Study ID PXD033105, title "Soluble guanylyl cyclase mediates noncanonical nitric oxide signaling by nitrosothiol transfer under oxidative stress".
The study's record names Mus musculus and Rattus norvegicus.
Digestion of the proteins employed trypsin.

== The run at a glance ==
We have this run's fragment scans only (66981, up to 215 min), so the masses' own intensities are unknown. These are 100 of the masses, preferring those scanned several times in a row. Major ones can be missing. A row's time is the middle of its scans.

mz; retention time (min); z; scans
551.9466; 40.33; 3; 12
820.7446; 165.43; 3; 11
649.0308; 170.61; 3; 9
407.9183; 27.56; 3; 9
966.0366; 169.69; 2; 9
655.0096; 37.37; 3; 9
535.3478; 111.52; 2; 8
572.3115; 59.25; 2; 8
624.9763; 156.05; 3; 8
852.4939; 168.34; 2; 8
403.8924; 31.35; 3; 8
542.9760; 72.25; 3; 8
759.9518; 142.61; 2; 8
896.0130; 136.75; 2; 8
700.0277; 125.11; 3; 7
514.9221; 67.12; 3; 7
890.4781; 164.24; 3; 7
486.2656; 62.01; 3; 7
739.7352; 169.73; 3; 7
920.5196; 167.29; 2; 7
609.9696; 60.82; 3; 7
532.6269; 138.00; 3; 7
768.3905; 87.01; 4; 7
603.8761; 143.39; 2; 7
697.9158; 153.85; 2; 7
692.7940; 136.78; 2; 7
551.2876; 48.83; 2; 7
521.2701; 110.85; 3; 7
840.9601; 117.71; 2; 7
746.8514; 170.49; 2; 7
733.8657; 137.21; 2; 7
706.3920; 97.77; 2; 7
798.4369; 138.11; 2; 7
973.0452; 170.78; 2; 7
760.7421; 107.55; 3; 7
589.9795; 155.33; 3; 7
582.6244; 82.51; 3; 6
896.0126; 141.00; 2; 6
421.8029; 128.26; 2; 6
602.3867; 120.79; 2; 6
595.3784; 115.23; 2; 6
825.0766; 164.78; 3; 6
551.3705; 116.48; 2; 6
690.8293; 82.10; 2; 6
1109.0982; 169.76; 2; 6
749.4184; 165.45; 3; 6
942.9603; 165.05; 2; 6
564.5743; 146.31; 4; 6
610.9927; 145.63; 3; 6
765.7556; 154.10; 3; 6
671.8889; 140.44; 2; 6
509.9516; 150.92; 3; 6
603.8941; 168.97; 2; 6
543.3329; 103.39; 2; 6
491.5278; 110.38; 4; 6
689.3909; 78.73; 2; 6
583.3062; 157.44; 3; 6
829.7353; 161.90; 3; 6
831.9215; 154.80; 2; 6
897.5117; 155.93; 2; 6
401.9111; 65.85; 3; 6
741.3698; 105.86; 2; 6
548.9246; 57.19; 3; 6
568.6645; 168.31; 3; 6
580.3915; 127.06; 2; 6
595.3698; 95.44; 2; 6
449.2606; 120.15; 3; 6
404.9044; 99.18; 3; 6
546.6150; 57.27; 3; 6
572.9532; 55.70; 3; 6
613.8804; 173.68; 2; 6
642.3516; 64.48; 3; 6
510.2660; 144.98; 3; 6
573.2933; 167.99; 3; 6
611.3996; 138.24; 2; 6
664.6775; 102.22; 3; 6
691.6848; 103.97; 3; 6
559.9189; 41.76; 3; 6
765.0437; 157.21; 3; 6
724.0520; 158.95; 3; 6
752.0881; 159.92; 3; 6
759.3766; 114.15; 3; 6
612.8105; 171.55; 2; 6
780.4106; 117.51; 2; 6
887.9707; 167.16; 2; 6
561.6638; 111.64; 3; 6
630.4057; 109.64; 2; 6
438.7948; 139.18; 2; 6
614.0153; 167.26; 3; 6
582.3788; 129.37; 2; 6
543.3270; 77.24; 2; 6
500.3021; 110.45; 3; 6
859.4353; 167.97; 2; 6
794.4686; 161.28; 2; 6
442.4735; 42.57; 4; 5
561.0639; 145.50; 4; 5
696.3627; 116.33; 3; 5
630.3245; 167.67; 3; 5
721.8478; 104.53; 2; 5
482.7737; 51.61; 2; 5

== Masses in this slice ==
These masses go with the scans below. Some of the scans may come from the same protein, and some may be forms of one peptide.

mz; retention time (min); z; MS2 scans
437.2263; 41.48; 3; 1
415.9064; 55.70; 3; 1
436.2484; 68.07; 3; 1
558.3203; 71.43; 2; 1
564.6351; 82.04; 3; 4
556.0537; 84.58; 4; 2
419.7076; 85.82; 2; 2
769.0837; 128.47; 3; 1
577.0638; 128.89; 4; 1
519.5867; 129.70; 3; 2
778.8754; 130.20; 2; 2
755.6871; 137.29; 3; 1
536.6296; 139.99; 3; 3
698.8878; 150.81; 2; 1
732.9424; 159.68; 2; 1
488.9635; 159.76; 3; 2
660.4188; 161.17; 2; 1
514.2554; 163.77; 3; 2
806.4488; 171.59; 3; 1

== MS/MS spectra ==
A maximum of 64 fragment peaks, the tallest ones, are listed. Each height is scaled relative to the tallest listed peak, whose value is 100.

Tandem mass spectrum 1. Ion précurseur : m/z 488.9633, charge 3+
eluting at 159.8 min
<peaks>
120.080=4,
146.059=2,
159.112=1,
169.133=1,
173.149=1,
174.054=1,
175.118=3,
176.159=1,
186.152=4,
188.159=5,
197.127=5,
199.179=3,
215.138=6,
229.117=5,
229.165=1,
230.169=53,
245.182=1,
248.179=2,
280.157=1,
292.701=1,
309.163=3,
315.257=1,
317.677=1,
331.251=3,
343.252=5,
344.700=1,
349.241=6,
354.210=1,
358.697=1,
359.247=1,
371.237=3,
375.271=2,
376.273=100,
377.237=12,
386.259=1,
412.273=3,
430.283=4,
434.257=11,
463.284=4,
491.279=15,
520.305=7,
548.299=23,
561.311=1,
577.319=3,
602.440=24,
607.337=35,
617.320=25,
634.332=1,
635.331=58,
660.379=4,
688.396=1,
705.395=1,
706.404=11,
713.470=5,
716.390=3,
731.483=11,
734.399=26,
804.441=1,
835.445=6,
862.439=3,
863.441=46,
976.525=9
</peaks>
Leading candidate: [+229.1629]-FGGGSVELLK[+229.1629] (high)
From: Trifunctional enzyme subunit alpha, mitochondrial (Hadha, Q64428, Rattus norvegicus)
Annotated peaks: 120.080 [imm F]; 229.117 [int VE]; 230.169 [whole tag]; 245.182 [y2^2]; 349.241 [a1]; 359.247 [y1-NH3]; 376.273 [y1]; 377.237 [b1]; 434.257 [b2]; 463.284 [a3]; 491.279 [b3]; 520.305 [a4]; 548.299 [b4]; 602.440 [y3]; 607.337 [a5]; 617.320 [b5-H2O]; 635.331 [b5]; 706.404 [a6]; 713.470 [y4-H2O]; 716.390 [b6-H2O]; 731.483 [y4]; 734.399 [b6]; 835.445 [a7]; 863.441 [b7]; 976.525 [b8]

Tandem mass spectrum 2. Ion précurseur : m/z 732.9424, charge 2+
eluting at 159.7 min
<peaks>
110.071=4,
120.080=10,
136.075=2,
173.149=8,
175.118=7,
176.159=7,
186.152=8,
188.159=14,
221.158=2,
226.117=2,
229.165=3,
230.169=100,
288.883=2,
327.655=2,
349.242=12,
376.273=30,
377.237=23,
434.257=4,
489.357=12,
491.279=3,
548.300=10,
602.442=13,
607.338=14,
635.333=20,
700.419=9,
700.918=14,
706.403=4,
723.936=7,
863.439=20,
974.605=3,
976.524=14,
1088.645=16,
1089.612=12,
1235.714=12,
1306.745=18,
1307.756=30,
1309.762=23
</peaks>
The same neutral mass as scan 1, at another charge and at about the same time. The peaks in common include that scan's b2, b3, b4, b5, b7, b8, y1 and y3.
Leading candidate: [+229.1629]-FGGGSVELLK[+229.1629] (high)
From: Trifunctional enzyme subunit alpha, mitochondrial (Hadha, Q64428, Rattus norvegicus)
Annotated peaks: 120.080 [imm F]; 230.169 [whole tag]; 349.242 [a1]; 376.273 [y1]; 377.237 [b1]; 434.257 [b2]; 489.357 [y2]; 491.279 [b3]; 548.300 [b4]; 602.442 [y3]; 607.338 [a5]; 635.333 [b5]; 723.936 [precursor-H2O^2]; 863.439 [b7]; 974.605 [y7]; 976.524 [b8]; 1088.645 [y9]; 1089.612 [b9]

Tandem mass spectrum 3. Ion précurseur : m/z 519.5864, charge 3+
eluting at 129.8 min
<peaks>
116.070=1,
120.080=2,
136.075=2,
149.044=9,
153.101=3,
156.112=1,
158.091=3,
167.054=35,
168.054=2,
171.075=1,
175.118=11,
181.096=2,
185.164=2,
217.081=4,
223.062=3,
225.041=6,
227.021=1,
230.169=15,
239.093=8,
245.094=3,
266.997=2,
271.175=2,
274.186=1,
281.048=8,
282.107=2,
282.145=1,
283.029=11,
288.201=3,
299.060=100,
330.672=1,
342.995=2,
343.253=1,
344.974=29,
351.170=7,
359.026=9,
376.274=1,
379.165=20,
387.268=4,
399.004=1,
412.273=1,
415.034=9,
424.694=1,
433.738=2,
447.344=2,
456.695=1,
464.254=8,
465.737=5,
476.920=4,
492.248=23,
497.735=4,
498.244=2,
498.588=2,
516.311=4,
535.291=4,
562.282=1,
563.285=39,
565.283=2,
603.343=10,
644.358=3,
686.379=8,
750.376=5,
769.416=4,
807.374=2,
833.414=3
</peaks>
Leading candidate: [+229.1629]-C[+45.9877]LAPM[+15.9949]M[+15.9949]SEVIR (high)
From: Trifunctional enzyme subunit alpha, mitochondrial (Hadha, Q64428, Rattus norvegicus)
Annotated peaks: 158.091 [y1-NH3]; 175.118 [y1]; 230.169 [whole tag]; 271.175 [y2-NH3]; 288.201 [y2]; 351.170 [a1]; 379.165 [b1]; 387.268 [y3]; 464.254 [a2]; 465.737 [y8-CH4SO^2]; 492.248 [b2]; 497.735 [y8^2]; 516.311 [y4]; 535.291 [a3]; 563.285 [b3]; 603.343 [y5]; 686.379 [y6-CH4SO]; 750.376 [y6]; 807.374 [b5]; 833.414 [y7-CH4SO]

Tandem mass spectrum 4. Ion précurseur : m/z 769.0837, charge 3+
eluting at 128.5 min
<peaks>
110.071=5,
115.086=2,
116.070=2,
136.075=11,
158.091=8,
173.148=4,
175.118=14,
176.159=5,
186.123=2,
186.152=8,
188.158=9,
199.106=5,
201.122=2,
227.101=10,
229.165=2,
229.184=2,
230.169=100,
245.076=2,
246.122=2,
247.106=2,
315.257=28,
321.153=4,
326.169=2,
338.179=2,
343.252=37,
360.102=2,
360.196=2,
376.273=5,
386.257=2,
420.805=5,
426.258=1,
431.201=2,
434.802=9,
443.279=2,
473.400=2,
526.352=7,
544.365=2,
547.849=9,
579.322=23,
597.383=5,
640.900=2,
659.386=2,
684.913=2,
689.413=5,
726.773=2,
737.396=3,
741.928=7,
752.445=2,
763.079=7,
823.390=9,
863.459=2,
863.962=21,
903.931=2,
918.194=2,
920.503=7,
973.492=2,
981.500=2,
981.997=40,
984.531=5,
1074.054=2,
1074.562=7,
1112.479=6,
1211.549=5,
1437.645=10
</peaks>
Leading candidate: [+229.1629]-LPAK[+229.1629]PEVSSDEDIQYR (high)
From: Trifunctional enzyme subunit alpha, mitochondrial (Hadha, Q64428, Rattus norvegicus)
Annotated peaks: 136.075 [imm Y]; 158.091 [y1-NH3]; 175.118 [y1]; 199.106 [int PE-CO]; 227.101 [int PE]; 230.169 [whole tag]; 245.076 [int DE]; 315.257 [a1]; 321.153 [y2-NH3]; 326.169 [int PEV]; 338.179 [y2]; 343.252 [b1]; 360.102 [int DED]; 434.802 [b4^2]; 526.352 [int PAK[+229.1629]]; 547.849 [b6^2]; 579.322 [y4]; 597.383 [b7^2]; 640.900 [b8^2]; 741.928 [b10^2]; 752.445 [int PAK[+229.1629]PE]; 763.079 [precursor-H2O^3]; 823.390 [y6]; 863.962 [b12^2]; 920.503 [b13^2]; 973.492 [y15-NH3^2]; 981.997 [y15^2]; 984.531 [b14^2]; 1112.479 [y9]; 1211.549 [y10]; 1437.645 [y12]

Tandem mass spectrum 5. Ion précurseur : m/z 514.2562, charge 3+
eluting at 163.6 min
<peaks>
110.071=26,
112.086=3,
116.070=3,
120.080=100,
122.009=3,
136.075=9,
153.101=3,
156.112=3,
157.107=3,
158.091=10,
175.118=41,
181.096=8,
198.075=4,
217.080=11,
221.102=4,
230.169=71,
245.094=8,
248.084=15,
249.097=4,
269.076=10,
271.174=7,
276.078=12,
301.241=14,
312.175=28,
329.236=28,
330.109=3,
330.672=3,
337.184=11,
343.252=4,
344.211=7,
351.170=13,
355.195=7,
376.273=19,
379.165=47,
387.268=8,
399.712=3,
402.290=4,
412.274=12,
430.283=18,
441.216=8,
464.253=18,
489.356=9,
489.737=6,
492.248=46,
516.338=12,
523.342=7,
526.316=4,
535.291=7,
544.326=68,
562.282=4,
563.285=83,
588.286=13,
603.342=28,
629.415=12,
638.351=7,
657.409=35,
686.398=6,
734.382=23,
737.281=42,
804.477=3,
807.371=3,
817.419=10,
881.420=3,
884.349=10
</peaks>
Relative to scan 3, this peptide measures about 15.99 Da lighter. Shared peaks include that scan's b1, b2, b3, b5, y1, y3 and y5. Shifted by that mass, divided by the ion's charge: that scan's y6 to 734.382, y8^2 to 489.737.
Leading candidate: [+229.1629]-C[+45.9877]LAPM[+15.9949]MSEVIR (fairly high)
From: Trifunctional enzyme subunit alpha, mitochondrial (Hadha, Q64428, Rattus norvegicus)
Annotated peaks: 112.086 [imm R-NH3]; 157.107 [y1-H2O]; 158.091 [y1-NH3]; 175.118 [y1]; 230.169 [whole tag]; 271.174 [y2-NH3]; 351.170 [a1]; 379.165 [b1]; 387.268 [y3]; 441.216 [y7^2]; 464.253 [a2]; 489.737 [y8^2]; 492.248 [b2]; 535.291 [a3]; 563.285 [b3]; 603.342 [y5]; 734.382 [y6]; 807.371 [b5]; 817.419 [y7-CH4SO]; 881.420 [y7]
Probable second peptide in the scan: [+229.1629]-VTNLFC[+45.9877]FEHR (3+, m/z 514.26): 312.175 [y2]; 430.283 [b2]; 544.326 [b3]; 588.286 [y4]; 657.409 [b4]; 737.281 [y5]; 804.477 [b5]; 884.349 [y6]

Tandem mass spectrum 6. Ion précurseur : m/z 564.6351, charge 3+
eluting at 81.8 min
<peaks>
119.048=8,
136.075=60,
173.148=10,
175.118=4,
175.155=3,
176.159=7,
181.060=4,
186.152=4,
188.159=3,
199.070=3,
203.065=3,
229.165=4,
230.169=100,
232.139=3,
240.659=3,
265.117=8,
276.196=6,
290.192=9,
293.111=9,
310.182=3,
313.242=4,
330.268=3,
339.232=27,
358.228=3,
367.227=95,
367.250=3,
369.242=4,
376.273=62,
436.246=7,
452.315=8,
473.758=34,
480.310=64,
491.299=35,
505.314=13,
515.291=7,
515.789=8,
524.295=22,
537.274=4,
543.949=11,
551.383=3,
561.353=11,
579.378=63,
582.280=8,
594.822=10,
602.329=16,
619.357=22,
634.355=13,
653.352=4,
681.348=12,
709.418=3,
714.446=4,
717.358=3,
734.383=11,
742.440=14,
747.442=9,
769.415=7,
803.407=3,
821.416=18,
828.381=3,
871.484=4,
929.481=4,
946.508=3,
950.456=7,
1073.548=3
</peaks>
Leading candidate: [+229.1629]-HLVYESDQDK[+229.1629] (high)
From: Calumenin (Calu, O35783, Rattus norvegicus)
Annotated peaks: 136.075 [imm Y]; 203.065 [int SD]; 230.169 [whole tag]; 240.659 [b2^2]; 265.117 [int YE-CO]; 290.192 [b3^2]; 293.111 [int YE]; 310.182 [y3^2]; 339.232 [a1]; 367.227 [b1]; 376.273 [y1]; 436.246 [b5^2]; 452.315 [a2]; 480.310 [b2]; 491.299 [y2]; 537.274 [b7^2]; 551.383 [a3]; 579.378 [b3]; 602.329 [y3-NH3]; 619.357 [y3]; 714.446 [a4]; 717.358 [y4-NH3]; 734.383 [y4]; 742.440 [b4]; 803.407 [y5-H2O]; 821.416 [y5]; 871.484 [b5]; 950.456 [y6]; 1073.548 [b7]

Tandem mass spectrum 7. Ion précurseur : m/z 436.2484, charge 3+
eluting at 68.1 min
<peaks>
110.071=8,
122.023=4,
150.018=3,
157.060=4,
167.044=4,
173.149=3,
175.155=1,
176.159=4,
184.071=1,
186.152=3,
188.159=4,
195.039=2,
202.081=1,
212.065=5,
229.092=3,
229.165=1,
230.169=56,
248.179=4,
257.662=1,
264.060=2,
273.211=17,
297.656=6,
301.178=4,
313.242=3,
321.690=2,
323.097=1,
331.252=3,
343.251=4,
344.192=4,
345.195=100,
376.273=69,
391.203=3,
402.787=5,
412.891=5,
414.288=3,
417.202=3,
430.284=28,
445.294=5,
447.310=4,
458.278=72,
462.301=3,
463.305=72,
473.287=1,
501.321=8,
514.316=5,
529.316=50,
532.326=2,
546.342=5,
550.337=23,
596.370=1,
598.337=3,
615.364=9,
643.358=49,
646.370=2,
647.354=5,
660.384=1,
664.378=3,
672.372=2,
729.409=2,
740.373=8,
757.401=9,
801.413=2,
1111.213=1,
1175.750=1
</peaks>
Leading candidate: [+229.1629]-DLANNSSK[+229.1629] (high)
From: Trifunctional enzyme subunit alpha, mitochondrial (Hadha, Q64428, Rattus norvegicus)
Annotated peaks: 184.071 [int NS-H2O]; 202.081 [int NS]; 229.092 [int NN]; 230.169 [whole tag]; 345.195 [b1]; 376.273 [y1]; 430.284 [a2]; 445.294 [y2-H2O]; 458.278 [b2]; 463.305 [y2]; 501.321 [a3]; 529.316 [b3]; 532.326 [y3-H2O]; 550.337 [y3]; 615.364 [a4]; 643.358 [b4]; 646.370 [y4-H2O]; 647.354 [y4-NH3]; 664.378 [y4]; 729.409 [a5]; 740.373 [b5-NH3]; 757.401 [b5]

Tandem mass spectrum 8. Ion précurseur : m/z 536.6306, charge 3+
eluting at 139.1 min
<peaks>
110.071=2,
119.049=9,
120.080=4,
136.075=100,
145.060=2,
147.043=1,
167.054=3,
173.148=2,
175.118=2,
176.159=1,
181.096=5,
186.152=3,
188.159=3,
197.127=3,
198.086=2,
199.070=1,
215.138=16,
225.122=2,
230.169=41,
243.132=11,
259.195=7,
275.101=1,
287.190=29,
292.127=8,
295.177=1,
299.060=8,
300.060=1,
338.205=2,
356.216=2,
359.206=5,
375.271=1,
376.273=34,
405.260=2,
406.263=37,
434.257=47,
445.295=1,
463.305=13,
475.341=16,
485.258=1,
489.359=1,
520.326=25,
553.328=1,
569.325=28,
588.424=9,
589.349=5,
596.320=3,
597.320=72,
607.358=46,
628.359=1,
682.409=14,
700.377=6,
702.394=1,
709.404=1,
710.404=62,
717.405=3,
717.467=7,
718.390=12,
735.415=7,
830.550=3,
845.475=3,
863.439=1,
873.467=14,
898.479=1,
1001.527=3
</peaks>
Leading candidate: [+229.1629]-GFYIYQSGSK[+229.1629] (high)
From: Trifunctional enzyme subunit alpha, mitochondrial (Hadha, Q64428, Rattus norvegicus)
Annotated peaks: 120.080 [imm F]; 136.075 [imm Y]; 145.060 [int SG]; 230.169 [whole tag]; 259.195 [a1]; 287.190 [b1]; 292.127 [int YQ]; 295.177 [y4-H2O^2]; 359.206 [y5-H2O^2]; 376.273 [y1]; 406.263 [a2]; 434.257 [b2]; 445.295 [y2-H2O]; 463.305 [y2]; 520.326 [y3]; 569.325 [a3]; 589.349 [y4-H2O]; 597.320 [b3]; 607.358 [y4]; 682.409 [a4]; 710.404 [b4]; 717.405 [y5-H2O]; 718.390 [y5-NH3]; 735.415 [y5]; 845.475 [a5]; 873.467 [b5]; 898.479 [y6]; 1001.527 [b6]

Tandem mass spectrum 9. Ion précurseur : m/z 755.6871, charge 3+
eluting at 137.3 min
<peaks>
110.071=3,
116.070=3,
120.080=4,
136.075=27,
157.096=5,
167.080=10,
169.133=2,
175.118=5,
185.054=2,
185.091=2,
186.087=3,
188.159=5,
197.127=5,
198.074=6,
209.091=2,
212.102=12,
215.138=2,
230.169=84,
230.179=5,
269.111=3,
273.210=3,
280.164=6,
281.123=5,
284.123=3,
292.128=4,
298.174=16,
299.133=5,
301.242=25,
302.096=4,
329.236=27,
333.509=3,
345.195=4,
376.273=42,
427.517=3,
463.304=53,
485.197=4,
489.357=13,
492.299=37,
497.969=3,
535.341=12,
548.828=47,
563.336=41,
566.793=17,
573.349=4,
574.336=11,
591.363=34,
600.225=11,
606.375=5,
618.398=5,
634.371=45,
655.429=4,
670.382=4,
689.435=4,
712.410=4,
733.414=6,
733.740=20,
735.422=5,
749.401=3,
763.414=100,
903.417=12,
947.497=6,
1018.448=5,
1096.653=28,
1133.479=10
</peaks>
Leading candidate: [+229.1629]-VYAAEPSNADDC[+45.9877]YQSK[+229.1629] (high)
From: Serine racemase (Srr, Q76EQ0, Rattus norvegicus)
Annotated peaks: 136.075 [imm Y]; 157.096 [int PS-CO]; 167.080 [int PS-H2O]; 185.091 [int PS]; 186.087 [int NA]; 230.169 [whole tag]; 281.123 [int PSN-H2O]; 292.128 [int YQ]; 299.133 [int PSN]; 301.242 [a1]; 302.096 [int ADD]; 329.236 [b1]; 376.273 [y1]; 463.304 [y2]; 485.197 [int PSNAD]; 492.299 [b2]; 535.341 [a3]; 563.336 [b3]; 573.349 [y3-H2O]; 574.336 [y3-NH3]; 591.363 [y3]; 600.225 [int PSNADD]; 606.375 [a4]; 634.371 [b4]; 735.422 [a5]; 763.414 [b5]; 903.417 [y5]; 947.497 [b7]; 1018.448 [y6]; 1133.479 [y7]

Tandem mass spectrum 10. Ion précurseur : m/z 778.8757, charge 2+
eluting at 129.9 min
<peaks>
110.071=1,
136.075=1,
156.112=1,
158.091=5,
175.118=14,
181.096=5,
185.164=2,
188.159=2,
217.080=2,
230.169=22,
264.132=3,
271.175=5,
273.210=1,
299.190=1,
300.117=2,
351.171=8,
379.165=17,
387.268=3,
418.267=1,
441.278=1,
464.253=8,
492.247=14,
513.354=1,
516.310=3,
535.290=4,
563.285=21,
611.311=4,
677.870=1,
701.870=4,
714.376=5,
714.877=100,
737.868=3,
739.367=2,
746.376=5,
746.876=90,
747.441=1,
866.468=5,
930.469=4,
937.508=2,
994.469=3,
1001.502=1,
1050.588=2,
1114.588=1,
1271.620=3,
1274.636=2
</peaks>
The same neutral mass as scan 3, at another charge and at about the same time. Recurring here: that scan's b1, b2, b3, y1, y3 and y4.
Leading candidate: [+229.1629]-C[+45.9877]LAPM[+15.9949]M[+15.9949]SEVIR (high)
From: Trifunctional enzyme subunit alpha, mitochondrial (Hadha, Q64428, Rattus norvegicus)
Annotated peaks: 158.091 [y1-NH3]; 175.118 [y1]; 230.169 [whole tag]; 271.175 [y2-NH3]; 351.171 [a1]; 379.165 [b1]; 387.268 [y3]; 464.253 [a2]; 492.247 [b2]; 516.310 [y4]; 535.290 [a3]; 563.285 [b3]; 746.876 [precursor-CH4SO^2]; 930.469 [y8-CH4SO]; 994.469 [y8]; 1001.502 [y9-CH4SO]; 1114.588 [y10-CH4SO]

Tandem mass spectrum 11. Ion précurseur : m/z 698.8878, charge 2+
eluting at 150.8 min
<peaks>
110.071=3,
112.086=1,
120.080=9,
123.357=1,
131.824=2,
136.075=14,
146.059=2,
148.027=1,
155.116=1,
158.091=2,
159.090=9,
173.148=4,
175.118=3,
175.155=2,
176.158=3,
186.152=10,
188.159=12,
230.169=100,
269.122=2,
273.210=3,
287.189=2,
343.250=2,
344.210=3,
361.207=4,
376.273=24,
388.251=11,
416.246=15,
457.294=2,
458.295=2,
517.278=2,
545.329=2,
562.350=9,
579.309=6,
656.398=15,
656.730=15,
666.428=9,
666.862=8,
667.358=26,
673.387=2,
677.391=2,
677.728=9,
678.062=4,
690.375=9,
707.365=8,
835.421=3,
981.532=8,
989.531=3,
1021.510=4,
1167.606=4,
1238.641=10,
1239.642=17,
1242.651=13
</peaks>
Leading candidate: none found

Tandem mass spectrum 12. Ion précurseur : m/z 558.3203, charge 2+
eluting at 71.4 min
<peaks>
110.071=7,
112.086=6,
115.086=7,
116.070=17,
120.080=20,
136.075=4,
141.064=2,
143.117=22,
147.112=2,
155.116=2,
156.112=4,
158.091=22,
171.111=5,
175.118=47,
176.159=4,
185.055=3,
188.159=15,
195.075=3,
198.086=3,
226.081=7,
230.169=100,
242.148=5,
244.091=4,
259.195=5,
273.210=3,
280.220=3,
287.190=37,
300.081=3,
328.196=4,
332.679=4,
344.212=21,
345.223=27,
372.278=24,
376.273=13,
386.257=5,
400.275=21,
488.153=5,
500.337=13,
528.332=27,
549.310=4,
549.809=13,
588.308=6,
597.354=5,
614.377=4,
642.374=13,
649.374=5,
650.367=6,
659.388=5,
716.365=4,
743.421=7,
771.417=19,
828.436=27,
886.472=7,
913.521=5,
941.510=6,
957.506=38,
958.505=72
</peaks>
Leading candidate: [+229.1629]-GLQNEGIR (high)
From: Herc6 protein (Herc6, Q5U2P8, Rattus norvegicus)
Annotated peaks: 112.086 [imm R-NH3]; 143.117 [int GI-CO]; 158.091 [y1-NH3]; 171.111 [int GI]; 175.118 [y1]; 226.081 [int NE-H2O]; 230.169 [whole tag]; 242.148 [int LQ]; 244.091 [int NE]; 259.195 [a1]; 287.190 [b1]; 328.196 [y3-NH3]; 345.223 [y3]; 372.278 [a2]; 400.275 [b2]; 500.337 [a3]; 528.332 [b3]; 549.310 [precursor-H2O^2]; 549.809 [precursor-NH3^2]; 588.308 [y5]; 614.377 [a4]; 642.374 [b4]; 716.365 [y6]; 743.421 [a5]; 771.417 [b5]; 828.436 [b6]

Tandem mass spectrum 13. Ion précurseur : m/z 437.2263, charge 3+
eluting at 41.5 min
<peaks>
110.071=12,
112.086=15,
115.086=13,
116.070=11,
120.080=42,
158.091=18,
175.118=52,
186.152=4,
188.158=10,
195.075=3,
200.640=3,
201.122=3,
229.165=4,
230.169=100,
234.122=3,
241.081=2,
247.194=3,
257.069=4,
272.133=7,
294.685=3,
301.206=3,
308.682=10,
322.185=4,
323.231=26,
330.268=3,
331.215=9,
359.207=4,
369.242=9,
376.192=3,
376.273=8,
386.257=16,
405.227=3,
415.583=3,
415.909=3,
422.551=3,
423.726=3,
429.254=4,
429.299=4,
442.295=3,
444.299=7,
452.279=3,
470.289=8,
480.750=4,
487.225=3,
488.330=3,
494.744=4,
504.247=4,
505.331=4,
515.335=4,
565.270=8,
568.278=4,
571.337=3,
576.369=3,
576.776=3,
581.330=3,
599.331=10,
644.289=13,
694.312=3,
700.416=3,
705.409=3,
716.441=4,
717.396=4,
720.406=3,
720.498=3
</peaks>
Leading candidate: [+229.1629]-RTEEENFR (fairly high)
From: Cellular tumor antigen p53 (Tp53, P10361, Rattus norvegicus)
Annotated peaks: 112.086 [imm R-NH3]; 120.080 [imm F]; 158.091 [y1-NH3]; 175.118 [y1]; 230.169 [whole tag]; 308.682 [b3^2]; 322.185 [y2]; 470.289 [b2-NH3]; 494.744 [b6^2]; 565.270 [y4]; 568.278 [b7^2]; 599.331 [b3-NH3]; 694.312 [y5]

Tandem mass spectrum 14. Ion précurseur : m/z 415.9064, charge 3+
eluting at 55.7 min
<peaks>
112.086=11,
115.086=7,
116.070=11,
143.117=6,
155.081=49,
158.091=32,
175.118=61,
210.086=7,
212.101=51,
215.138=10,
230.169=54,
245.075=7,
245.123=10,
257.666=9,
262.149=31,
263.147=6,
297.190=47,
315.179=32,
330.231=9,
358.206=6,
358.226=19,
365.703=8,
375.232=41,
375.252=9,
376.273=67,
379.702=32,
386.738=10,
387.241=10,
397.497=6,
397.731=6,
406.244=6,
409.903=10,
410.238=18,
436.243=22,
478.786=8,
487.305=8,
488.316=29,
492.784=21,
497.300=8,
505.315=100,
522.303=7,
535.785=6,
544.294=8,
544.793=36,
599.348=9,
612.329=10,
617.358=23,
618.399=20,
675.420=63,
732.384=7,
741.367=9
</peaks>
Leading candidate: [+229.1629]-QRDELLSR (high)
From: Golgi SNAP receptor complex member 2 (Gosr2, O35165, Rattus norvegicus)
Annotated peaks: 112.086 [imm R-NH3]; 158.091 [y1-NH3]; 175.118 [y1]; 230.169 [whole tag]; 245.075 [int DE]; 245.123 [y2-NH3]; 257.666 [b2^2]; 262.149 [y2]; 315.179 [b3^2]; 330.231 [a1]; 358.206 [y3-NH3]; 358.226 [b1]; 375.232 [y3]; 379.702 [b4^2]; 409.903 [precursor-H2O^3]; 436.243 [b5^2]; 488.316 [y4]; 492.784 [b6^2]; 497.300 [b2-NH3]; 599.348 [y5-H2O]; 612.329 [b3-NH3]; 617.358 [y5]; 732.384 [y6]; 741.367 [b4-NH3]

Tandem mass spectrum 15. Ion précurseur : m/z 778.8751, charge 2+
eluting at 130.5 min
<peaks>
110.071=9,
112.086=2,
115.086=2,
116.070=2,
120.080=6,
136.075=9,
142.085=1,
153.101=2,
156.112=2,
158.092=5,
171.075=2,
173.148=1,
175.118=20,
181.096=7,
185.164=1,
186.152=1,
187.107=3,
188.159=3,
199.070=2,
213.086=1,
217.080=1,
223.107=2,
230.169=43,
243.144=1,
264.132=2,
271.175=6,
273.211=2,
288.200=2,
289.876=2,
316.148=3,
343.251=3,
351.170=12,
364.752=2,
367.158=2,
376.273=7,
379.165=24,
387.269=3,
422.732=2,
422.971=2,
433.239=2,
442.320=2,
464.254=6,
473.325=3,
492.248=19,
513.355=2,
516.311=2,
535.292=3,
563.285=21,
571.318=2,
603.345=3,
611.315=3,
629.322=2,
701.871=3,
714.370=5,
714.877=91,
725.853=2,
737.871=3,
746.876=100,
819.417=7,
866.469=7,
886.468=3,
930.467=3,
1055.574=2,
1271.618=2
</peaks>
Same precursor as scan 10. Recurring here: scan 10's b1, b2, b3, y1, y3 and y4.
Leading candidate: [+229.1629]-C[+45.9877]LAPM[+15.9949]M[+15.9949]SEVIR (high)
From: Trifunctional enzyme subunit alpha, mitochondrial (Hadha, Q64428, Rattus norvegicus)
Annotated peaks: 112.086 [imm R-NH3]; 158.092 [y1-NH3]; 175.118 [y1]; 230.169 [whole tag]; 271.175 [y2-NH3]; 288.200 [y2]; 316.148 [int SEV]; 351.170 [a1]; 379.165 [b1]; 387.269 [y3]; 464.254 [a2]; 492.248 [b2]; 516.311 [y4]; 535.292 [a3]; 563.285 [b3]; 603.345 [y5]; 746.876 [precursor-CH4SO^2]; 930.467 [y8-CH4SO]

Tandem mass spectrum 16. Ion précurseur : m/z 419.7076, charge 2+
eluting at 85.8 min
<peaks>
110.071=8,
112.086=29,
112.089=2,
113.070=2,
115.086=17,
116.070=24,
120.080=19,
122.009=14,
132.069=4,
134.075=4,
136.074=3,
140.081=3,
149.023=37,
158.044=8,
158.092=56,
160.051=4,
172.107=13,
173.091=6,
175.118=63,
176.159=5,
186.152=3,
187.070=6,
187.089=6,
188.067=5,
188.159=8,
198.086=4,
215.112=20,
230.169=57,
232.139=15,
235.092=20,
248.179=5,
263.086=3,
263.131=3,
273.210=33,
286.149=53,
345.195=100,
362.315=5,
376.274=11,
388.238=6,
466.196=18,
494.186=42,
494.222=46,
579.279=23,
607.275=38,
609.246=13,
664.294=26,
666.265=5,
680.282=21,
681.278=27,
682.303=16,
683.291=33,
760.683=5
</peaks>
Leading candidate: none found

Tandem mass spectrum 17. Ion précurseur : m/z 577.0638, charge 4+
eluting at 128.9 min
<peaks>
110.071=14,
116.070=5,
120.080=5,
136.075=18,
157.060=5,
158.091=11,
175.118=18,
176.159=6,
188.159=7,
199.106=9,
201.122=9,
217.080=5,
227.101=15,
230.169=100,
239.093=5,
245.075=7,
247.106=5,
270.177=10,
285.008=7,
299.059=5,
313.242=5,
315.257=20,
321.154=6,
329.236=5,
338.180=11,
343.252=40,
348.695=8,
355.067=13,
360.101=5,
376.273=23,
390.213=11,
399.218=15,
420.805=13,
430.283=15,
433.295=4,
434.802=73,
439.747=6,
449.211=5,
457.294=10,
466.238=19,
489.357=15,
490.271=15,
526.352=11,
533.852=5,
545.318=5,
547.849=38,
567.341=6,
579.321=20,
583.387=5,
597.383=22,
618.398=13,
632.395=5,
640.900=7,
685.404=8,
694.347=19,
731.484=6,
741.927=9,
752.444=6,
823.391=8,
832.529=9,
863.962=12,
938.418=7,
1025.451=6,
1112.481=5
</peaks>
The same neutral mass as scan 4, in a different charge state and at about the same time. Shared peaks include scan 4's b8^2, b10^2, b12^2, y1, y2, y4, y6 and y9.
Leading candidate: [+229.1629]-LPAK[+229.1629]PEVSSDEDIQYR (high)
From: Trifunctional enzyme subunit alpha, mitochondrial (Hadha, Q64428, Rattus norvegicus)
Annotated peaks: 136.075 [imm Y]; 158.091 [y1-NH3]; 175.118 [y1]; 199.106 [int PE-CO]; 217.080 [int DE-CO]; 227.101 [int PE]; 230.169 [whole tag]; 245.075 [int DE]; 315.257 [a1]; 321.154 [y2-NH3]; 338.180 [y2]; 343.252 [b1]; 360.101 [int DED]; 434.802 [b4^2]; 449.211 [y3-NH3]; 466.238 [y3]; 526.352 [int PAK[+229.1629]]; 547.849 [b6^2]; 579.321 [y4]; 597.383 [b7^2]; 640.900 [b8^2]; 694.347 [y5]; 741.927 [b10^2]; 752.444 [int PAK[+229.1629]PE]; 823.391 [y6]; 863.962 [b12^2]; 938.418 [y7]; 1025.451 [y8]; 1112.481 [y9]

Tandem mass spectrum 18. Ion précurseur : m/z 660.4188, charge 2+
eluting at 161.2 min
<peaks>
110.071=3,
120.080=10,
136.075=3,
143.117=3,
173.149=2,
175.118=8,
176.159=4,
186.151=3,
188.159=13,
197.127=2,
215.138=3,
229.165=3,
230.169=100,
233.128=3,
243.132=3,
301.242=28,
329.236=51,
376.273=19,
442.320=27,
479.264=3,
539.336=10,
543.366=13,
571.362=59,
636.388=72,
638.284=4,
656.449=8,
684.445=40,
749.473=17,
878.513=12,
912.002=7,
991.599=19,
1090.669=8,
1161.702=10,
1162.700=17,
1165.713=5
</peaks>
Leading candidate: [+229.1629]-VLELYPK[+229.1629] (medium); or [+229.1629]-VLELPYK[+229.1629] (very low)
From: E3 ubiquitin-protein ligase RNF8 (Rnf8, Q4KLN8, Rattus norvegicus) (or a close relative), if the peptide is right
Annotated peaks for the leading candidate: 136.075 [imm Y]; 215.138 [int LE-CO]; 230.169 [whole tag]; 243.132 [int LE]; 301.242 [a1]; 329.236 [b1]; 376.273 [y1]; 442.320 [b2]; 543.366 [a3]; 571.362 [b3]; 636.388 [y3]; 656.449 [a4]; 684.445 [b4]; 749.473 [y4]; 878.513 [y5]; 991.599 [y6]

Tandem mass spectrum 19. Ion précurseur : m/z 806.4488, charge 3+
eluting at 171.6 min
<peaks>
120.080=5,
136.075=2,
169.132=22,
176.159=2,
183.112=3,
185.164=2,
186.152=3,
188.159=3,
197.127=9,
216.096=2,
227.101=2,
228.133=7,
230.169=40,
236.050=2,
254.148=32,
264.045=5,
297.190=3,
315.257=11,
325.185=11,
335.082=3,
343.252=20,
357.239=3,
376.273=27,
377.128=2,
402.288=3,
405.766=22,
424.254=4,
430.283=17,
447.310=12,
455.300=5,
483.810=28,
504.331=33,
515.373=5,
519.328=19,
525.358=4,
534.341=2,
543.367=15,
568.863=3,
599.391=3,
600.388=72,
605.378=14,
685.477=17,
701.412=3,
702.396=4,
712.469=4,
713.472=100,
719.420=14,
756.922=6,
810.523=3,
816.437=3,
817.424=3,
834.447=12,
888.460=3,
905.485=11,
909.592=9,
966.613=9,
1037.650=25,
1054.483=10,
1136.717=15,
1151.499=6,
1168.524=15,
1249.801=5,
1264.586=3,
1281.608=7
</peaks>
Leading candidate: [+229.1629]-ISLGLPVGAVINC[+45.9877]ADNTGAK[+229.1629] (fairly high)
From: Large ribosomal subunit protein uL14 (Rpl23, P62832, Rattus norvegicus)
Annotated peaks: 169.132 [int PV-CO]; 197.127 [int PV]; 216.096 [int NT]; 228.133 [int IN]; 230.169 [whole tag]; 236.050 [int NC[+45.9877]-CO]; 254.148 [int PVG]; 264.045 [int NC[+45.9877]]; 315.257 [a1]; 325.185 [int PVGA]; 335.082 [int NC[+45.9877]A]; 343.252 [b1]; 376.273 [y1]; 377.128 [int INC[+45.9877]]; 402.288 [a2]; 424.254 [int PVGAV]; 430.283 [b2]; 447.310 [y2]; 504.331 [y3]; 515.373 [a3]; 525.358 [b3-H2O]; 543.367 [b3]; 600.388 [b4]; 605.378 [y4]; 685.477 [a5]; 701.412 [y5-H2O]; 702.396 [y5-NH3]; 713.472 [b5]; 719.420 [y5]; 810.523 [b6]; 816.437 [y6-H2O]; 817.424 [y6-NH3]; 834.447 [y6]; 888.460 [y7-NH3]; 905.485 [y7]; 909.592 [b7]; 966.613 [b8]; 1037.650 [b9]; 1054.483 [y8]; 1136.717 [b10]; 1151.499 [y9-NH3]; 1168.524 [y9]; 1249.801 [b11]; 1264.586 [y10-NH3]; 1281.608 [y10]

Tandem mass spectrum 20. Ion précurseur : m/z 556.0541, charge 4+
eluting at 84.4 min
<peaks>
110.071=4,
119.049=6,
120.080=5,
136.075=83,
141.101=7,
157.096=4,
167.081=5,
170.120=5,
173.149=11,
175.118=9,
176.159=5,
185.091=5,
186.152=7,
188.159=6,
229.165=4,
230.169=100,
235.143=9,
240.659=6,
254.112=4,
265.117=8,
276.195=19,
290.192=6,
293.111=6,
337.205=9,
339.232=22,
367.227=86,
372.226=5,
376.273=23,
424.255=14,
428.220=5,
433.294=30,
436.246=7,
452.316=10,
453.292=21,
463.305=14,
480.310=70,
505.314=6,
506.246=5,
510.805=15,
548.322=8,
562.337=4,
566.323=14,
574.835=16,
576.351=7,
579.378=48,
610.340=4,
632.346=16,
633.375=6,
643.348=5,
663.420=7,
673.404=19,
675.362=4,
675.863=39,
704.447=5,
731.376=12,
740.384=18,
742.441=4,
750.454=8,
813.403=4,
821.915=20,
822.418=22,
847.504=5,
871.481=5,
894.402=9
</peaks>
Against scan 6, the neutral mass is about 529.30 Da heavier. Shared peaks include that scan's b2, b2^2, b3, b3^2, b4, b5, b5^2 and y1. Shifted by that mass, divided by the ion's charge: that scan's y3^2 to 574.835 (y6^2 here).
Leading candidate: [+229.1629]-HLVYESDQDK[+229.1629]DGK[+229.1629] (high)
From: Calumenin (Calu, O35783, Rattus norvegicus)
Annotated peaks: 110.071 [imm H]; 136.075 [imm Y]; 230.169 [whole tag]; 240.659 [b2^2]; 265.117 [int YE-CO]; 290.192 [b3^2]; 293.111 [int YE]; 339.232 [a1]; 367.227 [b1]; 376.273 [y1]; 433.294 [y2]; 436.246 [b5^2]; 452.316 [a2]; 453.292 [y4^2]; 480.310 [b2]; 510.805 [y5^2]; 548.322 [y3]; 566.323 [y6-NH3^2]; 574.835 [y6^2]; 579.378 [b3]; 632.346 [y7^2]; 675.863 [y8^2]; 731.376 [y9-H2O^2]; 740.384 [y9^2]; 742.441 [b4]; 813.403 [y10-NH3^2]; 821.915 [y10^2]; 822.418 [y10^2 iso1]; 871.481 [b5]

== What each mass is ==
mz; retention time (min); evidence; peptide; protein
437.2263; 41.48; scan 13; [+229.1629]-RTEEENFR; Tp53
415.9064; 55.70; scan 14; [+229.1629]-QRDELLSR; Gosr2
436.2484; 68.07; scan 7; [+229.1629]-DLANNSSK[+229.1629]; Hadha
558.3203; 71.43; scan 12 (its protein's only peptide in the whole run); [+229.1629]-GLQNEGIR; Herc6 (rests on one peptide)
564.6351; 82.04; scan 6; [+229.1629]-HLVYESDQDK[+229.1629]; Calu
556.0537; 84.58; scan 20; [+229.1629]-HLVYESDQDK[+229.1629]DGK[+229.1629]; Calu
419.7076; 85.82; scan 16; unknown; -
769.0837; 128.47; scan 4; [+229.1629]-LPAK[+229.1629]PEVSSDEDIQYR; Hadha
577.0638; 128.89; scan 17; [+229.1629]-LPAK[+229.1629]PEVSSDEDIQYR; Hadha
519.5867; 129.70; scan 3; [+229.1629]-C[+45.9877]LAPM[+15.9949]M[+15.9949]SEVIR; Hadha
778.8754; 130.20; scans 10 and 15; [+229.1629]-C[+45.9877]LAPM[+15.9949]M[+15.9949]SEVIR; Hadha
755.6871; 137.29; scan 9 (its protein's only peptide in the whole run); [+229.1629]-VYAAEPSNADDC[+45.9877]YQSK[+229.1629]; Srr (rests on one peptide)
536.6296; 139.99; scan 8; [+229.1629]-GFYIYQSGSK[+229.1629]; Hadha
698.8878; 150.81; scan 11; unknown; -
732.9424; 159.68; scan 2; [+229.1629]-FGGGSVELLK[+229.1629]; Hadha
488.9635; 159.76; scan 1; [+229.1629]-FGGGSVELLK[+229.1629]; Hadha
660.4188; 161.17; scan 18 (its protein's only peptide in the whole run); [+229.1629]-VLELYPK[+229.1629] (uncertain); Rnf8 (or a close relative), if the peptide is right (rests on one peptide)
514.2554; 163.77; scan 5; [+229.1629]-C[+45.9877]LAPM[+15.9949]MSEVIR; Hadha
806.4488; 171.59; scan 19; [+229.1629]-ISLGLPVGAVINC[+45.9877]ADNTGAK[+229.1629]; Rpl23

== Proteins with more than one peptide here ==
- Scans 1, 2, 3, 4, 5, 7, 8, 10, 15 and 17: 5 peptides of Trifunctional enzyme subunit alpha, mitochondrial (Hadha, Q64428, Rattus norvegicus). These scans cover residues 550-560, 611-620, 635-644, 661-676 and 752-759 of its 763 residues.
- Scans 6 and 20: 2 peptides of Calumenin (Calu, O35783, Rattus norvegicus). These scans cover residues 272-284 of its 315 residues.